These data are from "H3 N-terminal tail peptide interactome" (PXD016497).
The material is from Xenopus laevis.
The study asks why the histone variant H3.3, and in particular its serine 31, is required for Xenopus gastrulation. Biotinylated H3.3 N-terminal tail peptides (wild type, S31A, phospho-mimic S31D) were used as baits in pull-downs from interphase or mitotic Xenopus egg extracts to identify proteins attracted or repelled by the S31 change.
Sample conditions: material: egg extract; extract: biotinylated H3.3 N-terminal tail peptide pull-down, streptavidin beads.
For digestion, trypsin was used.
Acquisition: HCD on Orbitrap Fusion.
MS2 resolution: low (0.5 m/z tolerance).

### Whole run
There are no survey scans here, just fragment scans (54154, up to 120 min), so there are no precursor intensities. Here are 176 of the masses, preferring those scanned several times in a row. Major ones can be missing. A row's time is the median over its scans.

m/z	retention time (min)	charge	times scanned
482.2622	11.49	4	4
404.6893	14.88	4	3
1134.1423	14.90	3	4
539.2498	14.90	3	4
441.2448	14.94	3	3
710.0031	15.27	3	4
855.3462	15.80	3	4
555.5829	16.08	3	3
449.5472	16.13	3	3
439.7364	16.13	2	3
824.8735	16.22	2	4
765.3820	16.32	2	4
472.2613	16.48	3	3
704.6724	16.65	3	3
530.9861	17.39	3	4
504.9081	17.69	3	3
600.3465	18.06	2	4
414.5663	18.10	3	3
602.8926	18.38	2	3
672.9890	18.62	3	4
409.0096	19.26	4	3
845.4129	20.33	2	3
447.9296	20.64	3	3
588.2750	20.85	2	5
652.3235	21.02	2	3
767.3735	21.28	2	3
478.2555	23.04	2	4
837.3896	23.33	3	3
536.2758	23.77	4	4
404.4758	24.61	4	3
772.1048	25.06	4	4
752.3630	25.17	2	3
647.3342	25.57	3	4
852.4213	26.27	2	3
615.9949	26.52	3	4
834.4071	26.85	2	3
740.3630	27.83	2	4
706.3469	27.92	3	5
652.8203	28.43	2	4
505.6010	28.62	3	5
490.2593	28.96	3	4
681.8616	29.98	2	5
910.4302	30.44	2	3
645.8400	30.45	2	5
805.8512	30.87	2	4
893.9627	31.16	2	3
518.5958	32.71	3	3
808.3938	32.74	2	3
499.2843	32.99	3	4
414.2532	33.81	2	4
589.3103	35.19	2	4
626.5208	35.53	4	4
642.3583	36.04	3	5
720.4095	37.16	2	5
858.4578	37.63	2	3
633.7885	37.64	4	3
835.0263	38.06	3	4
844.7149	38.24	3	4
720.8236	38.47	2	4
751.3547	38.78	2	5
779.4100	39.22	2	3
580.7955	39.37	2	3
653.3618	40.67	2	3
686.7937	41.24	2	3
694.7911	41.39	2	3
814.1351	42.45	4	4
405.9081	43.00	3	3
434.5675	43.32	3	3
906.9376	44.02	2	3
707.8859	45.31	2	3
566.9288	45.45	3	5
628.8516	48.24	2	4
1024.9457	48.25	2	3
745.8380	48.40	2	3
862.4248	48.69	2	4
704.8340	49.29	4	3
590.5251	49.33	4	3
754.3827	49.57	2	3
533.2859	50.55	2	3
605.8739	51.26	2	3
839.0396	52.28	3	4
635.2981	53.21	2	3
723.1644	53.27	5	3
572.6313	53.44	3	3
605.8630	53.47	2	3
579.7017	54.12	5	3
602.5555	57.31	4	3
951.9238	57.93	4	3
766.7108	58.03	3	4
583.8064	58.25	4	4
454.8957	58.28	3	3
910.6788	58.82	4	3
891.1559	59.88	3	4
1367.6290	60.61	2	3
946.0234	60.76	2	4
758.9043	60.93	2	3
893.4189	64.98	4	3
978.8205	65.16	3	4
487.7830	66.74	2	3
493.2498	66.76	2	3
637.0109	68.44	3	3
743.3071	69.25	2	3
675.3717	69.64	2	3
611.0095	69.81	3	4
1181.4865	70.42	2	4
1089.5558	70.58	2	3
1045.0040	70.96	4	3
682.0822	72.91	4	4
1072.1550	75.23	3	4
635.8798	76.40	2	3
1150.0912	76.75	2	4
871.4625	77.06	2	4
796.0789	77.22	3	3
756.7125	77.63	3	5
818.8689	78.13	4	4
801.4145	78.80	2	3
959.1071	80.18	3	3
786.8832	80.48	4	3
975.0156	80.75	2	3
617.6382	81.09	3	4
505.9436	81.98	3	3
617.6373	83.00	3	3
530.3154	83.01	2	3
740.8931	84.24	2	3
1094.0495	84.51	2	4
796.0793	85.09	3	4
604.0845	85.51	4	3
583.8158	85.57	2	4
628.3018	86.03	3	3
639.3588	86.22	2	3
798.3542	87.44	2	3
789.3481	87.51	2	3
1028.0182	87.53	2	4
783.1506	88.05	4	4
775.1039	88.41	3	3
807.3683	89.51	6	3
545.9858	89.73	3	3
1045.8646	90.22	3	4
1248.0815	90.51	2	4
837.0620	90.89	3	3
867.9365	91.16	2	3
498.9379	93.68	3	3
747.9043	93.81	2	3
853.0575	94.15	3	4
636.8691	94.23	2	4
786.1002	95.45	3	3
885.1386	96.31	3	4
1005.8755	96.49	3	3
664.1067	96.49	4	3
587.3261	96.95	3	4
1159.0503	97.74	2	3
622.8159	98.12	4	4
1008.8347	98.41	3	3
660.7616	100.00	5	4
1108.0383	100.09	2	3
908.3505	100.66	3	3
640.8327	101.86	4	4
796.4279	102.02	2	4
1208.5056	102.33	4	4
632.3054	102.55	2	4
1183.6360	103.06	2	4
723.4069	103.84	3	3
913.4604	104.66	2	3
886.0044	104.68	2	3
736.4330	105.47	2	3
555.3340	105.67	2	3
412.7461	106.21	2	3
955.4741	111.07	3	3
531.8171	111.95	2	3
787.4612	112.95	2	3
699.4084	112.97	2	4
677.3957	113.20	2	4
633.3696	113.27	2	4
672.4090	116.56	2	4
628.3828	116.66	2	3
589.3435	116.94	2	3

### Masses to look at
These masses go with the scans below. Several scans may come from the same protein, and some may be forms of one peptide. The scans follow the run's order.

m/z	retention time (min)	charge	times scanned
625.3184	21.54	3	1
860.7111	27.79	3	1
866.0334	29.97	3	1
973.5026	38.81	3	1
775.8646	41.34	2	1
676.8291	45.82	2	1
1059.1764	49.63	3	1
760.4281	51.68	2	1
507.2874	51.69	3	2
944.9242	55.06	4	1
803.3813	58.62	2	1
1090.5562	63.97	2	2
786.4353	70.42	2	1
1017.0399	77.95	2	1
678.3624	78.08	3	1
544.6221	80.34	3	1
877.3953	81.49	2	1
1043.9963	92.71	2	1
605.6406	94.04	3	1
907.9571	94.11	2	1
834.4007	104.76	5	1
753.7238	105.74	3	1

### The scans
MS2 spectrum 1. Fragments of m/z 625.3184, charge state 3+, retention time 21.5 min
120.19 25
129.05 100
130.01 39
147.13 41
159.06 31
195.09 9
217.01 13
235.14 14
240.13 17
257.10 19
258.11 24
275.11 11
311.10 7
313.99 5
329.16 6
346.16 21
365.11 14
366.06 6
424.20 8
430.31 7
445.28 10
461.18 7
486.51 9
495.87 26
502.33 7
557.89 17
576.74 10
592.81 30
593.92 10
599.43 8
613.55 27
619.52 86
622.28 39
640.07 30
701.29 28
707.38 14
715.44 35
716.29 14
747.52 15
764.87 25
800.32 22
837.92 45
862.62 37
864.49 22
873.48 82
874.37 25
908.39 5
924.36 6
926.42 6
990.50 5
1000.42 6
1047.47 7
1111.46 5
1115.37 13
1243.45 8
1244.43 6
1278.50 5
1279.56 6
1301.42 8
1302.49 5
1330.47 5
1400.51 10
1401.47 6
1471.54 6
What each peak is: 129.05 [y1-H2O], 147.13 [y1], 159.06 [immonium W], 257.10 [y2-H2O], 258.11 [y2-NH3], 275.11 [y2], 311.10 [b3-H2O], 346.16 [y3], 430.31 [a4], 445.28 [y4], 557.89 [b10++], 576.74 [b15+++ or y15-H2O+++], 619.52 [precursor-H2O+++], 622.28 [b11++], 701.29 [b6], 715.44 [b12++], 800.32 [b14++], 837.92 [y14++], 864.49 [b15++ or y15-H2O++], 873.48 [y15++], 1000.42 [b9], 1243.45 [b11], 1244.43 [b11 13C]
Suggested sequence: KAEESRGEINEWVAQK (near certain)
Protein: Leukocyte elastase inhibitor (serpinb6.L, Q7SYX2)

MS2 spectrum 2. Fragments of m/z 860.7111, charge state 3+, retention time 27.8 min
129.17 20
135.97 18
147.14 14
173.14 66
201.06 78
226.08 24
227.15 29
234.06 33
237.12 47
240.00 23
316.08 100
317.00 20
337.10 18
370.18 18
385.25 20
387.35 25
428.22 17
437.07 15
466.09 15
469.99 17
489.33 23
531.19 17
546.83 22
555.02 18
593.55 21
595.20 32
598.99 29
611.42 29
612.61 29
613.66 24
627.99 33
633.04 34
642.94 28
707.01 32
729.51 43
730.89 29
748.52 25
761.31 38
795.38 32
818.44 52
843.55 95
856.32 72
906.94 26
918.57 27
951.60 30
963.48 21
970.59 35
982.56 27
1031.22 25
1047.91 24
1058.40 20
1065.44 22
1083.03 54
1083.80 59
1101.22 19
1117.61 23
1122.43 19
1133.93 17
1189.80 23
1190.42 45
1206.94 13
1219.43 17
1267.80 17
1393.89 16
What each peak is: 147.14 [y1], 173.14 [a2], 201.06 [b2], 316.08 [b3], 385.25 [y3-H2O], 489.33 [y8++], 531.19 [y4], 546.83 [y9++], 595.20 [y10++], 761.31 [y6], 818.44 [y14++], 1083.03 [y19++], 1190.42 [y21++]
Suggested sequence: SLDVPESESDDSEPDESETKQQK at M+1 (near certain)
Protein: Ovochymase-2 (XELAEV_18016746mg, A0A974DA94)

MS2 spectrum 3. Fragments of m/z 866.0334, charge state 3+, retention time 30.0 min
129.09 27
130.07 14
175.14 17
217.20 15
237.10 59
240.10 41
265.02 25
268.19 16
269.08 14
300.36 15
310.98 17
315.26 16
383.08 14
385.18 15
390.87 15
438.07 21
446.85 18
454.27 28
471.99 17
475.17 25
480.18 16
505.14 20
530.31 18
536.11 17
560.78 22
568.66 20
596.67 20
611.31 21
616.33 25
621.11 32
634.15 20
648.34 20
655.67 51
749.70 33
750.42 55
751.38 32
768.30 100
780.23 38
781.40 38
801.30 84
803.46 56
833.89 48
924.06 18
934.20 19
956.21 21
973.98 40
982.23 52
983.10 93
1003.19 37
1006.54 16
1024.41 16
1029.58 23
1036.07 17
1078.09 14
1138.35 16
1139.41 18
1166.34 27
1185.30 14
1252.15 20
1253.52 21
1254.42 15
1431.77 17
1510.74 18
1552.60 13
What each peak is: no ion series assigned
Suggested sequence: unassigned

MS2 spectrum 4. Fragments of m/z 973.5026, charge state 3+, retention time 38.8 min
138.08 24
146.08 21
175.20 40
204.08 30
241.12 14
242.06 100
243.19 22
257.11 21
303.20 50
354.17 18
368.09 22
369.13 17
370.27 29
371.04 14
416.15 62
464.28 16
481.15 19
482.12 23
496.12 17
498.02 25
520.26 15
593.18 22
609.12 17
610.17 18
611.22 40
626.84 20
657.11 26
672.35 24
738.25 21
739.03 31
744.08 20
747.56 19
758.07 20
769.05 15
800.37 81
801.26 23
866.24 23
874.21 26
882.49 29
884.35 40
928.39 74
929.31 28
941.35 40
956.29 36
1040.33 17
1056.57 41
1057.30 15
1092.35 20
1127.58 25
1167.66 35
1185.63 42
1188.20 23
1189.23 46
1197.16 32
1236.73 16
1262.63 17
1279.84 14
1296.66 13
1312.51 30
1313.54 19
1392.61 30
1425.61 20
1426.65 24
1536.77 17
What each peak is: 175.20 [y1], 242.06 [b2], 303.20 [y2], 370.27 [b6++], 416.15 [y3], 593.18 [b5-H2O or y9++], 611.22 [b5], 672.35 [y5], 738.25 [b12-H2O++], 747.56 [b12++], 800.37 [y6], 801.26 [y6 13C], 928.39 [y7], 929.31 [y7 13C], 1056.57 [y8], 1188.20 [b19++], 1312.51 [y10], 1313.54 [y10 13C], 1425.61 [y11]
Suggested sequence: LQLQQQQNQQQQLQQQQQQQLQR (near certain)
Protein: Mediator of RNA polymerase II transcription subunit 15 (med15, Q6NS15)

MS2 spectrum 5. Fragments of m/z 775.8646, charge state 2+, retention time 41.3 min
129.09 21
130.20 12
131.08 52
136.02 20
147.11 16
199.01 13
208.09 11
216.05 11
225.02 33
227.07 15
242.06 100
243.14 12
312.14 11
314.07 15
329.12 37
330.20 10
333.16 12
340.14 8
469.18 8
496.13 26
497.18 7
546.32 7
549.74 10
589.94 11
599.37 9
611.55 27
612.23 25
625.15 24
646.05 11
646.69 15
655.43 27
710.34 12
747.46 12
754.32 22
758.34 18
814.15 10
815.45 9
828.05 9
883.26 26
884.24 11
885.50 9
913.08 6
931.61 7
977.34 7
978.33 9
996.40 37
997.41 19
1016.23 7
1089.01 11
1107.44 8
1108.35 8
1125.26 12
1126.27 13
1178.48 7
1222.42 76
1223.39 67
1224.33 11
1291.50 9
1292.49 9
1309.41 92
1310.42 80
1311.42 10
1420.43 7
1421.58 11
What each peak is: 129.09 [y1-H2O], 136.02 [immonium Y], 147.11 [y1], 225.02 [b2-NH3], 242.06 [b2], 312.14 [b3-NH3], 329.12 [b3], 333.16 [y3], 496.13 [y4], 497.18 [y4 13C], 612.23 [y10++], 625.15 [y5], 655.43 [y11++], 710.34 [y12-H2O++], 754.32 [y6], 883.26 [y7], 884.24 [y7 13C], 978.33 [y8-H2O], 996.40 [y8], 997.41 [y8 13C], 1107.44 [y9-H2O], 1108.35 [y9-NH3], 1125.26 [y9], 1222.42 [y10], 1223.39 [y10 13C], 1291.50 [y11-H2O], 1309.41 [y11], 1310.42 [y11 13C], 1420.43 [y12-NH3]
Suggested sequence: LQSPELEEEYGEK (near certain)
Protein: Methionine aminopeptidase 2 (METAP2, A0A974DBE3)

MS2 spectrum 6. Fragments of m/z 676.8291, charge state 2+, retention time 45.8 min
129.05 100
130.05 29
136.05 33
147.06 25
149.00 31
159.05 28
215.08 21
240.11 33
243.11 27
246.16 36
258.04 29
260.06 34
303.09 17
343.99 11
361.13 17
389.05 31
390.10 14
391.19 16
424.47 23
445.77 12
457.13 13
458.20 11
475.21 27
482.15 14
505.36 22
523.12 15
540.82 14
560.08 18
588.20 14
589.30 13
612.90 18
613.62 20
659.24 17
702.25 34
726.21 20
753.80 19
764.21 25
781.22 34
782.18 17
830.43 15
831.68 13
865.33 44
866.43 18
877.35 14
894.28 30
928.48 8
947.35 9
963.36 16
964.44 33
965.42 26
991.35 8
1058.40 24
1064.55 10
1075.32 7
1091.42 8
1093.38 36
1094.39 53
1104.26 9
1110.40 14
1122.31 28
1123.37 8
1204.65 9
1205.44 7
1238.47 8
What each peak is: 129.05 [y1-H2O], 136.05 [immonium Y], 147.06 [y1], 243.11 [b2-NH3], 246.16 [y2], 260.06 [b2], 361.13 [y3 or a3], 389.05 [b3], 475.21 [y4], 588.20 [y5], 702.25 [y6], 865.33 [y7], 866.43 [y7 13C], 964.44 [y8], 965.42 [y8 13C], 1075.32 [y9-H2O], 1093.38 [y9]
Suggested sequence: MQEVYNLNDVK (near certain)
Protein: Leukotriene A-4 hydrolase (lta4h.L, Q6IP81)

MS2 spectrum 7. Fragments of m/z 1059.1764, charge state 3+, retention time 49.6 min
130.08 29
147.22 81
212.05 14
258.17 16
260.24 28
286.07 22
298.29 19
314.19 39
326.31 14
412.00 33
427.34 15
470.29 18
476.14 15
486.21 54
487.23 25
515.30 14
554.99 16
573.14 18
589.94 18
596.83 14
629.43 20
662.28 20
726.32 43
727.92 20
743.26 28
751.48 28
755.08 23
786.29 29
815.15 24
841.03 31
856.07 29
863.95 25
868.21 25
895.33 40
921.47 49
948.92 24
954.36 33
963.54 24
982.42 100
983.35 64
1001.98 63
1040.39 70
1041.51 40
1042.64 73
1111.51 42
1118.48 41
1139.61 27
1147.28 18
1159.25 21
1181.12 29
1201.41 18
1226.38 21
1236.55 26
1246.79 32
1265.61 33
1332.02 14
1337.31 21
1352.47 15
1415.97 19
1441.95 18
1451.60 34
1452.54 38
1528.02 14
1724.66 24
What each peak is: 130.08 [y1-NH3 or b2++], 147.22 [y1], 258.17 [b2], 486.21 [y4], 573.14 [y5], 726.32 [y13++], 786.29 [b8], 982.42 [b10], 983.35 [b10 13C], 1040.39 [y9], 1041.51 [y9 13C], 1111.51 [y10], 1147.28 [y22++], 1181.12 [b24++], 1236.55 [b25-H2O++], 1352.47 [b14], 1451.60 [y13], 1452.54 [y13 13C], 1724.66 [b18]
Suggested sequence: RTPEGSASPVPSEGGSNNPQDAPQELSPIEK (very likely)
Protein: Mitochondrial import receptor subunit TOM70 (tomm70.S, Q6PAZ0)

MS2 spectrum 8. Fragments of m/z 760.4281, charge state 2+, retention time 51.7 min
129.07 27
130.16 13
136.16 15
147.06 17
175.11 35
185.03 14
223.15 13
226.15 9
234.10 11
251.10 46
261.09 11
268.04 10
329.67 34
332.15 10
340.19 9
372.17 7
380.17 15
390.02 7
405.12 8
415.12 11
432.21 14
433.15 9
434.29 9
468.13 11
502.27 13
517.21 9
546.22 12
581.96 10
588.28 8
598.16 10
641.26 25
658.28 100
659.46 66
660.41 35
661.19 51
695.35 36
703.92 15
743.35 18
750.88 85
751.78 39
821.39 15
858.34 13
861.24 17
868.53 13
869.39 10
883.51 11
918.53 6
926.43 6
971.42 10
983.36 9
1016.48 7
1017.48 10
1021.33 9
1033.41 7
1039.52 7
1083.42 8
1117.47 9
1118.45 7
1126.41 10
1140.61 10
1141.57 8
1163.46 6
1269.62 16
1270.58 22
What each peak is: 129.07 [y1-H2O], 147.06 [y1], 223.15 [a2], 234.10 [b2-NH3], 251.10 [b2], 261.09 [y2], 372.17 [y3-H2O], 380.17 [b3], 390.02 [y3], 703.92 [y13++], 821.39 [b8], 883.51 [y8], 918.53 [b9], 1017.48 [b10], 1140.61 [y11], 1141.57 [y11 13C], 1269.62 [y12]
Suggested sequence: LHEGTVALPVLENK (near certain)
Protein: tRNA wybutosine-synthesizing protein 2 homolog (trmt12.L, A0A1L8F6S2)

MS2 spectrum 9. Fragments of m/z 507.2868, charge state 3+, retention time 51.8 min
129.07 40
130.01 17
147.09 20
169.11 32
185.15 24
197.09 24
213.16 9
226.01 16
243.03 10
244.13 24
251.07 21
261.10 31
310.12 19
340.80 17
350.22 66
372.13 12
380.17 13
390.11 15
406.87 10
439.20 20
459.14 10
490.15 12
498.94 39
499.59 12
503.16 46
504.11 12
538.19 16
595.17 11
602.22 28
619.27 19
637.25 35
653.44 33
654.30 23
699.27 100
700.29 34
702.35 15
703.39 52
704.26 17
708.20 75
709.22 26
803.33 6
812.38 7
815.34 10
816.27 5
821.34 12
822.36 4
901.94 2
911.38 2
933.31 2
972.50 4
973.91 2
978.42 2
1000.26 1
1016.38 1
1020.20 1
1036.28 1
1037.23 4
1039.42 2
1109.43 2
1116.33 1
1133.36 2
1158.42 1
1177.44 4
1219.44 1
The same neutral mass as scan 8, in a different charge state and at about the same time. Recurring here: scan 8's b2, b3, b8, y1, y2 and y3.
What each peak is: 129.07 [y1-H2O], 147.09 [y1], 243.03 [y2-H2O], 244.13 [y2-NH3], 251.07 [b2], 261.10 [y2], 350.22 [y6++], 372.13 [y3-H2O], 380.17 [b3], 390.11 [y3], 406.87 [y7++], 503.16 [y4], 504.11 [y4 13C], 538.19 [b5], 602.22 [y5], 619.27 [b6-H2O], 637.25 [b6], 699.27 [y6], 700.29 [y6 13C], 708.20 [b7], 709.22 [b7 13C], 803.33 [b8-H2O], 812.38 [y7], 821.34 [b8], 822.36 [b8 13C]
Suggested sequence: LHEGTVALPVLENK (near certain)
Protein: tRNA wybutosine-synthesizing protein 2 homolog (trmt12.L, A0A1L8F6S2)

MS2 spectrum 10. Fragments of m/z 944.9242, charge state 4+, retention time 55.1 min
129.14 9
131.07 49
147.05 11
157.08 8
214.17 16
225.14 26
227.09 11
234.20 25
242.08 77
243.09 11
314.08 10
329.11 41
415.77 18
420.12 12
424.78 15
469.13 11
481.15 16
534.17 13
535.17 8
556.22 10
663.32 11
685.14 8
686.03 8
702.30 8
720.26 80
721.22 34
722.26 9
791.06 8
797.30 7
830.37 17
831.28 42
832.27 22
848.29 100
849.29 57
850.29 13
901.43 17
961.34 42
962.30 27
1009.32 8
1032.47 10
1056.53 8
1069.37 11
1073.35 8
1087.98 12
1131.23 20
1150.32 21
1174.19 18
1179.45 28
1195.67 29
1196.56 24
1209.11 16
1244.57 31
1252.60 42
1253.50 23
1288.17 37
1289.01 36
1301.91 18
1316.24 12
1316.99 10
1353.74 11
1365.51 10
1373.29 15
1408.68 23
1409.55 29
Relative to scan 5, this peptide measures about 2225.95 Da heavier. The peaks in common include scan 5's b2, b3 and y1.
What each peak is: 147.05 [y1], 214.17 [a2], 225.14 [b2-NH3], 234.20 [y2], 242.08 [b2], 329.11 [b3], 420.12 [y4], 424.78 [y8++], 481.15 [y9++], 534.17 [y5], 663.32 [y6], 702.30 [y7-H2O], 720.26 [y7], 721.22 [y7 13C], 797.30 [b7], 830.37 [y8-H2O], 831.28 [y8-NH3], 832.27 [y8-NH3 13C], 848.29 [y8], 849.29 [y8 13C], 961.34 [y9], 962.30 [y9 13C], 1032.47 [y10], 1150.32 [y31+++], 1179.45 [y32+++], 1316.24 [b23++], 1373.29 [b24++], 1408.68 [b25++]
Suggested sequence: LQSPELEEEYGEKHMN[Deamidated]GGVEEDENAIQGENSVSK (likely)
Protein: Methionine aminopeptidase 2 (METAP2, A0A974DBE3), if the peptide is right

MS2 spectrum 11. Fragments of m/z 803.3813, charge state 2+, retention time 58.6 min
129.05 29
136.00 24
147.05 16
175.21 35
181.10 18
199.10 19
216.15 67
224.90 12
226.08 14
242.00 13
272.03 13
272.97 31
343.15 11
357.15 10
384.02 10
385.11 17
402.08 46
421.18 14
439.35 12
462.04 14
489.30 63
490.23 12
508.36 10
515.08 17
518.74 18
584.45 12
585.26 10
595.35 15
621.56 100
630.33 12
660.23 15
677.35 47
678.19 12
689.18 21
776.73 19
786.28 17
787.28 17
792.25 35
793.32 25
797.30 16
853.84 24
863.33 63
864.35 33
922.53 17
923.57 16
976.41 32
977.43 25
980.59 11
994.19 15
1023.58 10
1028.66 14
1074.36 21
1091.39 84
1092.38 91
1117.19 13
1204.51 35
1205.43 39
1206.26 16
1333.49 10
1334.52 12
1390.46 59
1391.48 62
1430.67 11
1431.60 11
What each peak is: 175.21 [y1], 199.10 [b2-NH3], 216.15 [b2], 272.97 [b3], 343.15 [y2-H2O], 384.02 [b4-H2O], 385.11 [b4-NH3], 402.08 [b4], 462.04 [y3], 515.08 [b5], 630.33 [b6], 660.23 [y5-NH3], 677.35 [y5], 678.19 [y5 13C], 786.28 [a8], 792.25 [y6], 797.30 [b8-NH3], 863.33 [y7], 864.35 [y7 13C], 976.41 [y8], 977.43 [y8 13C], 1091.39 [y9], 1204.51 [y10], 1333.49 [y11], 1390.46 [y12], 1391.48 [y12 13C], 1431.60 [b13]
Suggested sequence: SQGEIDIADSQTWR (near certain)
Protein: tRNA wybutosine-synthesizing protein 2 homolog (trmt12.L, A0A1L8F6S2)

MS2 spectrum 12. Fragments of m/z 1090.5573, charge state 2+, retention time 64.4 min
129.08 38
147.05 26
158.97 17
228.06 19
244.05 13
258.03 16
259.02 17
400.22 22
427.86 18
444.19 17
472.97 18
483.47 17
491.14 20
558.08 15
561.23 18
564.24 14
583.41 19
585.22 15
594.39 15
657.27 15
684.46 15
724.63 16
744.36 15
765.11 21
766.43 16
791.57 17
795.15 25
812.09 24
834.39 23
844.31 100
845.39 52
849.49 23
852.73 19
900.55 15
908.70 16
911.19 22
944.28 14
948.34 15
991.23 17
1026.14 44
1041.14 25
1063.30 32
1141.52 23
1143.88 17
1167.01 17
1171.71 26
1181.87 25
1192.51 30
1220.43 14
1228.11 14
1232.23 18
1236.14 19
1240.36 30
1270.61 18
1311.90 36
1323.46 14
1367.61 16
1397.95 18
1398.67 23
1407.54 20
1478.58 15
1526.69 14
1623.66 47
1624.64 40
What each peak is: 129.08 [y1-H2O], 147.05 [y1], 400.22 [a4], 561.23 [y5], 844.31 [y8], 845.39 [y8 13C], 1141.52 [y11], 1270.61 [y12], 1398.67 [y13], 1526.69 [y14], 1623.66 [y15], 1624.64 [y15 13C]
Suggested sequence: ISNLEPQQESPIPGETAELK (very likely)
Protein: Ovochymase-2 (XELAEV_18016746mg, A0A974DA94)

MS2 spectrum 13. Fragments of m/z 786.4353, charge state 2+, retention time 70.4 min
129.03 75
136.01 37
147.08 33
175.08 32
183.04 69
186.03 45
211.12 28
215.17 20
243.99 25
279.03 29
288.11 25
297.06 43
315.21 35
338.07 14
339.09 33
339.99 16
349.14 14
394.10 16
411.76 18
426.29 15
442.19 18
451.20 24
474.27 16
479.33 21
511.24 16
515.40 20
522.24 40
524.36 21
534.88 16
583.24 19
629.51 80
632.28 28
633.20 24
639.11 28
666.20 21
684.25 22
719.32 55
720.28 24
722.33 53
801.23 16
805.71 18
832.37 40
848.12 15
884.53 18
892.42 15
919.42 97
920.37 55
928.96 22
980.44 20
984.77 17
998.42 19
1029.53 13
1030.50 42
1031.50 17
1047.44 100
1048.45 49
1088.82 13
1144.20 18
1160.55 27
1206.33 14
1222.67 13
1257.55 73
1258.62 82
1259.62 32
What each peak is: 129.03 [y1-H2O], 147.08 [y1], 297.06 [b3-H2O], 315.21 [b3], 394.10 [b4-H2O], 474.27 [y4], 524.36 [y10++], 629.51 [y12++], 632.28 [y6], 719.32 [y7], 720.28 [y7 13C], 722.33 [y14++ or b7-H2O], 832.37 [y8], 919.42 [y9], 920.37 [y9 13C], 1029.53 [y10-H2O], 1047.44 [y10], 1048.45 [y10 13C], 1160.55 [y11], 1257.55 [y12]
Suggested sequence: EGQPIQSISASTLLK (near certain)
Protein: Protein MCM10 homolog (mcm10, Q5EAW4)

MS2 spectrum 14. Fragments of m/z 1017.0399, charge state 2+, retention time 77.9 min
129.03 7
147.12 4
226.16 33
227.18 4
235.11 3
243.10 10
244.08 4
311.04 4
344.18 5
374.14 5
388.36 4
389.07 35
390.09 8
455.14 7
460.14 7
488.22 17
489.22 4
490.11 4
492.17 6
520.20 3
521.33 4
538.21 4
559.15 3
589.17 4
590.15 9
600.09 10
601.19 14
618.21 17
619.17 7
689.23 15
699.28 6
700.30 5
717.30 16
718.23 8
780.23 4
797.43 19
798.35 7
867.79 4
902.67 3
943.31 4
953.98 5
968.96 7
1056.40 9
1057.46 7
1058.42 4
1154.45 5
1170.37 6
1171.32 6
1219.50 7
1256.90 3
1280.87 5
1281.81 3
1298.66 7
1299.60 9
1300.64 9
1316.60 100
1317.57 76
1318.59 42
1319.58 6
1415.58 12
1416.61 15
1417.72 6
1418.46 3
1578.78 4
What each peak is: 129.03 [y1-H2O], 147.12 [y1], 243.10 [y2-NH3], 374.14 [y3], 455.14 [b5], 590.15 [a6], 600.09 [b6-H2O], 601.19 [b6-NH3 or y5], 618.21 [b6], 619.17 [b6 13C], 689.23 [a7], 699.28 [b7-H2O], 717.30 [b7], 718.23 [b7 13C], 797.43 [y7], 798.35 [y7 13C], 1056.40 [y10], 1057.46 [y10 13C], 1298.66 [y12-H2O], 1299.60 [y12-NH3], 1300.64 [y12-NH3 13C], 1316.60 [y12], 1317.57 [y12 13C], 1415.58 [b14-NH3 or y13], 1578.78 [y14]
Suggested sequence: TGAPQYVPYGTTPVNLNIK (near certain)
Protein: Pre-mRNA 3'-end-processing factor FIP1 (fip1l1.S, A0A8J1LRH3)

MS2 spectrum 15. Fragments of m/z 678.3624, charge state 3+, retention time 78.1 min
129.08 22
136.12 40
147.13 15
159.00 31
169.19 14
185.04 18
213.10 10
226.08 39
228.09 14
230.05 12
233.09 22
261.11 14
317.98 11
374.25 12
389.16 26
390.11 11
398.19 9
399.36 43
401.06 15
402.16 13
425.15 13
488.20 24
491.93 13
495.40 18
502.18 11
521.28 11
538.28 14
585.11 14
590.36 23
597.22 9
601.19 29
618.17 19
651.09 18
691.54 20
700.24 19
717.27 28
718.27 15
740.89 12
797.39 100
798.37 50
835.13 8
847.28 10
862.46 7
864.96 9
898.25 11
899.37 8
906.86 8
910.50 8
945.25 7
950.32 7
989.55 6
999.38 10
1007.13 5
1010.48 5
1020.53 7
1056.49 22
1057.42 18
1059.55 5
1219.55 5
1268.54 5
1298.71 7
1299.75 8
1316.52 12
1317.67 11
The same neutral mass as scan 14, in a different charge state and at about the same time. Recurring here: that scan's b6, b7, y1, y3, y7 and y10.
What each peak is: 129.08 [y1-H2O], 136.12 [immonium Y], 147.13 [y1], 159.00 [b2], 230.05 [b3], 374.25 [y3], 399.36 [y7++], 601.19 [y5 or b6-NH3], 618.17 [b6], 700.24 [y6 or b7-NH3], 717.27 [b7], 718.27 [b7 13C], 797.39 [y7], 798.37 [y7 13C], 999.38 [y9], 1056.49 [y10], 1057.42 [y10 13C], 1219.55 [y11], 1298.71 [y12-H2O], 1316.52 [y12 or b13-NH3]
Suggested sequence: TGAPQYVPYGTTPVNLNIK (near certain)
Protein: Pre-mRNA 3'-end-processing factor FIP1 (fip1l1.S, A0A8J1LRH3)

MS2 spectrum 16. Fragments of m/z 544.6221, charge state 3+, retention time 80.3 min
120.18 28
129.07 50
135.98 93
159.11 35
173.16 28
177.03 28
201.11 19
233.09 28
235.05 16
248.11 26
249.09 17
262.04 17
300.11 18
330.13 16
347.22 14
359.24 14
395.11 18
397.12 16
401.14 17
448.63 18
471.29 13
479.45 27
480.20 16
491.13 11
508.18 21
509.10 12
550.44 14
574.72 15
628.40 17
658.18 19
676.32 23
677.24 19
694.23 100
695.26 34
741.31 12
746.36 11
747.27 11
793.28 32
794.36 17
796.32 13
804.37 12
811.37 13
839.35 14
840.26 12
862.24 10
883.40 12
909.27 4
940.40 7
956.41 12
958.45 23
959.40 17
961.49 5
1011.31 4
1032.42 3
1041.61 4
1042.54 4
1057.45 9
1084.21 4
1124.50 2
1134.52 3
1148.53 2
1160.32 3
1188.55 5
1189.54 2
What each peak is: 129.07 [y1-H2O], 135.98 [immonium Y], 248.11 [y2], 347.22 [b3], 395.11 [y3], 397.12 [y7++], 508.18 [y4], 658.18 [b6-H2O], 676.32 [b6], 694.23 [y6], 695.26 [y6 13C], 793.28 [y7], 794.36 [y7 13C], 839.35 [b7], 956.41 [y8], 1057.45 [y9], 1124.50 [b10], 1188.55 [y10], 1189.54 [y10 13C]
Suggested sequence: AKFPMTYVGELFTK (near certain)
Protein: Leukocyte elastase inhibitor (serpinb6.L, Q7SYX2)

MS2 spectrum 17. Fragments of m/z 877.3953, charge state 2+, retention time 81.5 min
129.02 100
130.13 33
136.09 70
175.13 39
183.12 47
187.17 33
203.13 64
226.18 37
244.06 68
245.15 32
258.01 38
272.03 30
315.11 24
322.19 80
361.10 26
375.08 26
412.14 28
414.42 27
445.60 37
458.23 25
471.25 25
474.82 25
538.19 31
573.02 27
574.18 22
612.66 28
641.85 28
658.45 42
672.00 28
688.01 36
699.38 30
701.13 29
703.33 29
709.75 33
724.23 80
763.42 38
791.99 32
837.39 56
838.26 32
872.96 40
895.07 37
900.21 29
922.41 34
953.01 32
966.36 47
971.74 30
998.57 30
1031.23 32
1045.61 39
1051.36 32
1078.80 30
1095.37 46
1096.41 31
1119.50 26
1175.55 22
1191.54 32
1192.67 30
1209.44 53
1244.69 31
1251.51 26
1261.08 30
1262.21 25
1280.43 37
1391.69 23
What each peak is: 175.13 [y1], 203.13 [a2], 322.19 [y2], 474.82 [y7-H2O++], 538.19 [y4], 724.23 [y5], 837.39 [y6], 838.26 [y6 13C], 900.21 [b8-NH3], 966.36 [y7], 1095.37 [y8], 1096.41 [y8 13C], 1209.44 [y9], 1280.43 [y10]
Suggested sequence: VMDQANEEIWTDFR (near certain)
Protein: Methionine aminopeptidase 2 (METAP2, A0A974DBE3)

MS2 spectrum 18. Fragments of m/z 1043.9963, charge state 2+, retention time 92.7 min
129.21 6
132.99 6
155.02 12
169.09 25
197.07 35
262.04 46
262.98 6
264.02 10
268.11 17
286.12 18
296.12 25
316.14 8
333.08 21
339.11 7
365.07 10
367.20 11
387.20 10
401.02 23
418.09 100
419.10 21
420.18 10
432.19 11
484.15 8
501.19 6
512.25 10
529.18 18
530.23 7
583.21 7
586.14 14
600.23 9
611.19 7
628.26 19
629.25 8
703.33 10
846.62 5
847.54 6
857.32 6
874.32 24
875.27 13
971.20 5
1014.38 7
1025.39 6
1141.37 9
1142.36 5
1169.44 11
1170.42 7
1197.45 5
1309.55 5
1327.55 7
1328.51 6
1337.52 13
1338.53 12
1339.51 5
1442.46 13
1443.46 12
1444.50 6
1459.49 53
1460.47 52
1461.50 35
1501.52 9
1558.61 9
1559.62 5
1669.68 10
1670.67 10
What each peak is: 132.99 [y1], 262.04 [b2], 264.02 [y2], 316.14 [b3-NH3], 333.08 [b3], 401.02 [y4-NH3], 418.09 [y4], 419.10 [y4 13C], 501.19 [a5], 512.25 [b5-NH3], 529.18 [b5], 530.23 [b5 13C], 586.14 [y6], 600.23 [a6], 611.19 [b6-NH3], 628.26 [b6], 629.25 [b6 13C], 1442.46 [y14-NH3], 1443.46 [y14-NH3 13C], 1459.49 [y14], 1460.47 [y14 13C], 1501.52 [b14], 1558.61 [y15], 1559.62 [y15 13C], 1669.68 [b16], 1670.67 [b16 13C]
Suggested sequence: FNAPVVPSSFHFGNPAPGMN (very likely)
Protein: a variant or close relative of Importin 7 L homeolog (ipo7.L, O42480)

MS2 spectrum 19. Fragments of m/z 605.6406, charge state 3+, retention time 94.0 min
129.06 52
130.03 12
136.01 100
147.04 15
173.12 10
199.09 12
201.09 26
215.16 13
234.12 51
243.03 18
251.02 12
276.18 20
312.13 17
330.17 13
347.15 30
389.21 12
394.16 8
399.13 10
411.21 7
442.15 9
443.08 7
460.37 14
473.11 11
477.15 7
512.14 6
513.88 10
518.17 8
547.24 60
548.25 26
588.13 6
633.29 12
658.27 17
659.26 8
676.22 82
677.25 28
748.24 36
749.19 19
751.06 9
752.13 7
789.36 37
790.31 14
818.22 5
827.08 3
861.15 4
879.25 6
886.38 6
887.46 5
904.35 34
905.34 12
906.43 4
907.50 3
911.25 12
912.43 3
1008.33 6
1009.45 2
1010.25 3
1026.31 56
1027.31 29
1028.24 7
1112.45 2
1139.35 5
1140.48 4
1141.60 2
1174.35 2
What each peak is: 129.06 [y1-H2O], 136.01 [immonium Y], 147.04 [y1], 234.12 [y2], 276.18 [b2], 347.15 [y3], 389.21 [b3], 442.15 [y4-H2O], 513.88 [b8++], 518.17 [b4], 547.24 [y5], 548.25 [y5 13C], 633.29 [b5], 658.27 [y6-H2O], 676.22 [y6], 677.25 [y6 13C], 748.24 [b6], 749.19 [b6 13C], 789.36 [y7], 790.31 [y7 13C], 886.38 [y8-H2O], 904.35 [y8], 905.34 [y8 13C], 911.25 [b7], 912.43 [b7 13C], 1008.33 [b8-H2O], 1009.45 [b8-H2O 13C], 1026.31 [b8], 1027.31 [b8 13C], 1139.35 [b9], 1140.48 [b9 13C]
Suggested sequence: FKLEDDYDLESLLSK (near certain)
Protein: Leukocyte elastase inhibitor (serpinb6.L, Q7SYX2)

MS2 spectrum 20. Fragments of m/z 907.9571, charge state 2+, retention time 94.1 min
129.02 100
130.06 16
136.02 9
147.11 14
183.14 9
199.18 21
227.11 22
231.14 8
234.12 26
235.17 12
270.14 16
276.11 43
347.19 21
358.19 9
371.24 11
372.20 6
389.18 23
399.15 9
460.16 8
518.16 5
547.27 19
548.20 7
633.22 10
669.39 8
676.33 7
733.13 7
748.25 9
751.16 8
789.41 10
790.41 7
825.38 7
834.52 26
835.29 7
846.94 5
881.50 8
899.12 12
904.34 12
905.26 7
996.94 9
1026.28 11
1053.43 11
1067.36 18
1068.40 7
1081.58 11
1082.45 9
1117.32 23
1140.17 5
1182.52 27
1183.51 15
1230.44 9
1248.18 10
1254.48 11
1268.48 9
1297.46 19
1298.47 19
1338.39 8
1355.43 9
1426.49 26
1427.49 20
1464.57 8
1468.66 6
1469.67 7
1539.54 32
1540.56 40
The same neutral mass as scan 19, at another charge and at about the same time. Shared peaks include that scan's b8, y1, y2, y3, y5, y6, y7 and y8.
What each peak is: 129.02 [y1-H2O], 136.02 [immonium Y], 147.11 [y1], 234.12 [y2], 276.11 [b2], 347.19 [y3], 371.24 [b3-H2O], 389.18 [b3], 460.16 [y4], 518.16 [b4], 547.27 [y5], 548.20 [y5 13C], 633.22 [b5], 676.33 [y6], 748.25 [b6], 789.41 [y7], 825.38 [y14-H2O++], 834.52 [y14++], 899.12 [precursor-H2O++], 904.34 [y8], 905.26 [y8 13C], 1026.28 [b8], 1067.36 [y9], 1068.40 [y9 13C], 1182.52 [y10], 1183.51 [y10 13C], 1268.48 [b10], 1297.46 [y11], 1298.47 [y11 13C], 1338.39 [b11-NH3], 1355.43 [b11], 1426.49 [y12], 1427.49 [y12 13C], 1468.66 [b12], 1469.67 [b12 13C], 1539.54 [y13]
Suggested sequence: FKLEDDYDLESLLSK (near certain)
Protein: Leukocyte elastase inhibitor (serpinb6.L, Q7SYX2)

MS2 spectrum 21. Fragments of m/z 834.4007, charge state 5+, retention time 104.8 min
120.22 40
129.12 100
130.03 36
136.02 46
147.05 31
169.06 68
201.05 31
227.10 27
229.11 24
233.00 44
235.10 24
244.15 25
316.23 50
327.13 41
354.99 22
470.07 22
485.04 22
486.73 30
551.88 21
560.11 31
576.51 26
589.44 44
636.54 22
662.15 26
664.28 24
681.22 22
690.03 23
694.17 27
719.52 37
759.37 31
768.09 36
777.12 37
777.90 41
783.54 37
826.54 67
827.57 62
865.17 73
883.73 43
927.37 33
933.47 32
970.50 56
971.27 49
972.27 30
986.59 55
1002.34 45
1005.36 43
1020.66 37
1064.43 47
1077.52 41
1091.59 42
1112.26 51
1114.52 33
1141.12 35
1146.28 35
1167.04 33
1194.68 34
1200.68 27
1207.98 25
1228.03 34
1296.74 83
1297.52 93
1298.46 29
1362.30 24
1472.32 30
What each peak is: 120.22 [immonium F], 136.02 [immonium Y], 327.13 [b4], 970.50 [y16++], 986.59 [y26+++], 1064.43 [b11], 1112.26 [y18++], 1296.74 [y23++], 1362.30 [y24++]
Suggested sequence: SAPAFPYGSVSFPHMPGSAGPWSSLVDASKPWDYYPRR (very likely)
Protein: Pre-mRNA 3'-end-processing factor FIP1 (fip1l1.S, A0A8J1LRH3)

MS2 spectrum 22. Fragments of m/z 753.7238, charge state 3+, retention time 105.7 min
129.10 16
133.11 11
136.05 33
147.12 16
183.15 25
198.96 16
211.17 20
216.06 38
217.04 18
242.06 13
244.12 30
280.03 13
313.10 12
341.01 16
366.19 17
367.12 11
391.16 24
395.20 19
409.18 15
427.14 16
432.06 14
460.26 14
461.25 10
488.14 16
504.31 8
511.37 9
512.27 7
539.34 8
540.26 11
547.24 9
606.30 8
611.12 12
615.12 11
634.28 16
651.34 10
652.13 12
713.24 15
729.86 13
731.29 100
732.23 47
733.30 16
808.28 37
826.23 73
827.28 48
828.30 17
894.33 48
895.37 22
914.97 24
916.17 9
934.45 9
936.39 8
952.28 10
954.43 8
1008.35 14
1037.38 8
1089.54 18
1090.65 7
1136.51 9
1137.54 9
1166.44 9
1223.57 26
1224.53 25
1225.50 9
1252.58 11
What each peak is: 136.05 [immonium Y], 147.12 [y1], 198.96 [b2-NH3], 216.06 [b2], 244.12 [y2], 366.19 [y7++], 391.16 [y3], 432.06 [b4], 504.31 [y9++], 547.24 [y5], 634.28 [y6], 713.24 [b7], 731.29 [y7], 732.23 [y7 13C], 808.28 [b8-H2O], 826.23 [b8], 827.28 [b8 13C], 894.33 [y8], 895.37 [y8 13C], 914.97 [y17++], 1008.35 [b19++], 1136.51 [y10], 1223.57 [y11], 1224.53 [y11 13C], 1252.58 [b12]
Suggested sequence: SQTDPPSIPISELYPSGVFPK (near certain)
Protein: Methionine aminopeptidase 2 (METAP2, A0A974DBE3)

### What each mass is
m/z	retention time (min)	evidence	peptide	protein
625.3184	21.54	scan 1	KAEESRGEINEWVAQK	serpinb6.L
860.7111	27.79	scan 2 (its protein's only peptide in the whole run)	SLDVPESESDDSEPDESETKQQK at M+1	Ovochymase-2 (A0A974DA94) (rests on one peptide)
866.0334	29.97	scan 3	no label	-
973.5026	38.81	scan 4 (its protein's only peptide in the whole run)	LQLQQQQNQQQQLQQQQQQQLQR	med15 (rests on one peptide)
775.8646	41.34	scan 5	LQSPELEEEYGEK	METAP2
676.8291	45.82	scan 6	MQEVYNLNDVK	lta4h.L
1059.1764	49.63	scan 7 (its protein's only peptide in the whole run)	RTPEGSASPVPSEGGSNNPQDAPQELSPIEK	tomm70.S (rests on one peptide)
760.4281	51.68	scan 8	LHEGTVALPVLENK	trmt12.L
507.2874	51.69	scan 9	LHEGTVALPVLENK	trmt12.L
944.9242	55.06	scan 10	LQSPELEEEYGEKHMN[Deamidated]GGVEEDENAIQGENSVSK (uncertain)	METAP2, if the peptide is right
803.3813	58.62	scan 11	SQGEIDIADSQTWR	trmt12.L
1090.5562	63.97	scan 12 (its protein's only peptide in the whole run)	ISNLEPQQESPIPGETAELK	Ovochymase-2 (A0A974DA94) (rests on one peptide)
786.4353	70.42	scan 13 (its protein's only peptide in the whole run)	EGQPIQSISASTLLK	mcm10 (rests on one peptide)
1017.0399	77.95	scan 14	TGAPQYVPYGTTPVNLNIK	fip1l1.S
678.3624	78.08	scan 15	TGAPQYVPYGTTPVNLNIK	fip1l1.S
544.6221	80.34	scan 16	AKFPMTYVGELFTK	serpinb6.L
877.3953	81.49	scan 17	VMDQANEEIWTDFR	METAP2
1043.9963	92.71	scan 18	FNAPVVPSSFHFGNPAPGMN	a variant or close relative of ipo7.L
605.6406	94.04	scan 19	FKLEDDYDLESLLSK	serpinb6.L
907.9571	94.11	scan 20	FKLEDDYDLESLLSK	serpinb6.L
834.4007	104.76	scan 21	SAPAFPYGSVSFPHMPGSAGPWSSLVDASKPWDYYPRR	fip1l1.S
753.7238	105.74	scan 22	SQTDPPSIPISELYPSGVFPK	METAP2

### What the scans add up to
- Scans 1, 16, 19 and 20: 3 peptides of Leukocyte elastase inhibitor (serpinb6.L, Q7SYX2). These scans cover residues 124-139, 202-215 and 276-290 of its 379 residues.
- Scans 2 and 12: 2 peptides of Ovochymase-2 (XELAEV_18016746mg, A0A974DA94). These scans cover residues 33-52 and 1253-1275 of its 1538 residues.
- Scans 5, 17 and 22: 3 peptides of Methionine aminopeptidase 2 (METAP2, A0A974DBE3). These scans cover residues 8-20, 116-136 and 162-175 of its 483 residues. Scan 10 may belong here too.
- Scans 8, 9 and 11: 2 peptides of tRNA wybutosine-synthesizing protein 2 homolog (trmt12.L, A0A1L8F6S2). These scans cover residues 43-56 and 336-349 of its 408 residues.
- Scans 14, 15 and 21: 2 peptides of Pre-mRNA 3'-end-processing factor FIP1 (fip1l1.S, A0A8J1LRH3). These scans cover residues 127-145 and 423-460 of its 621 residues.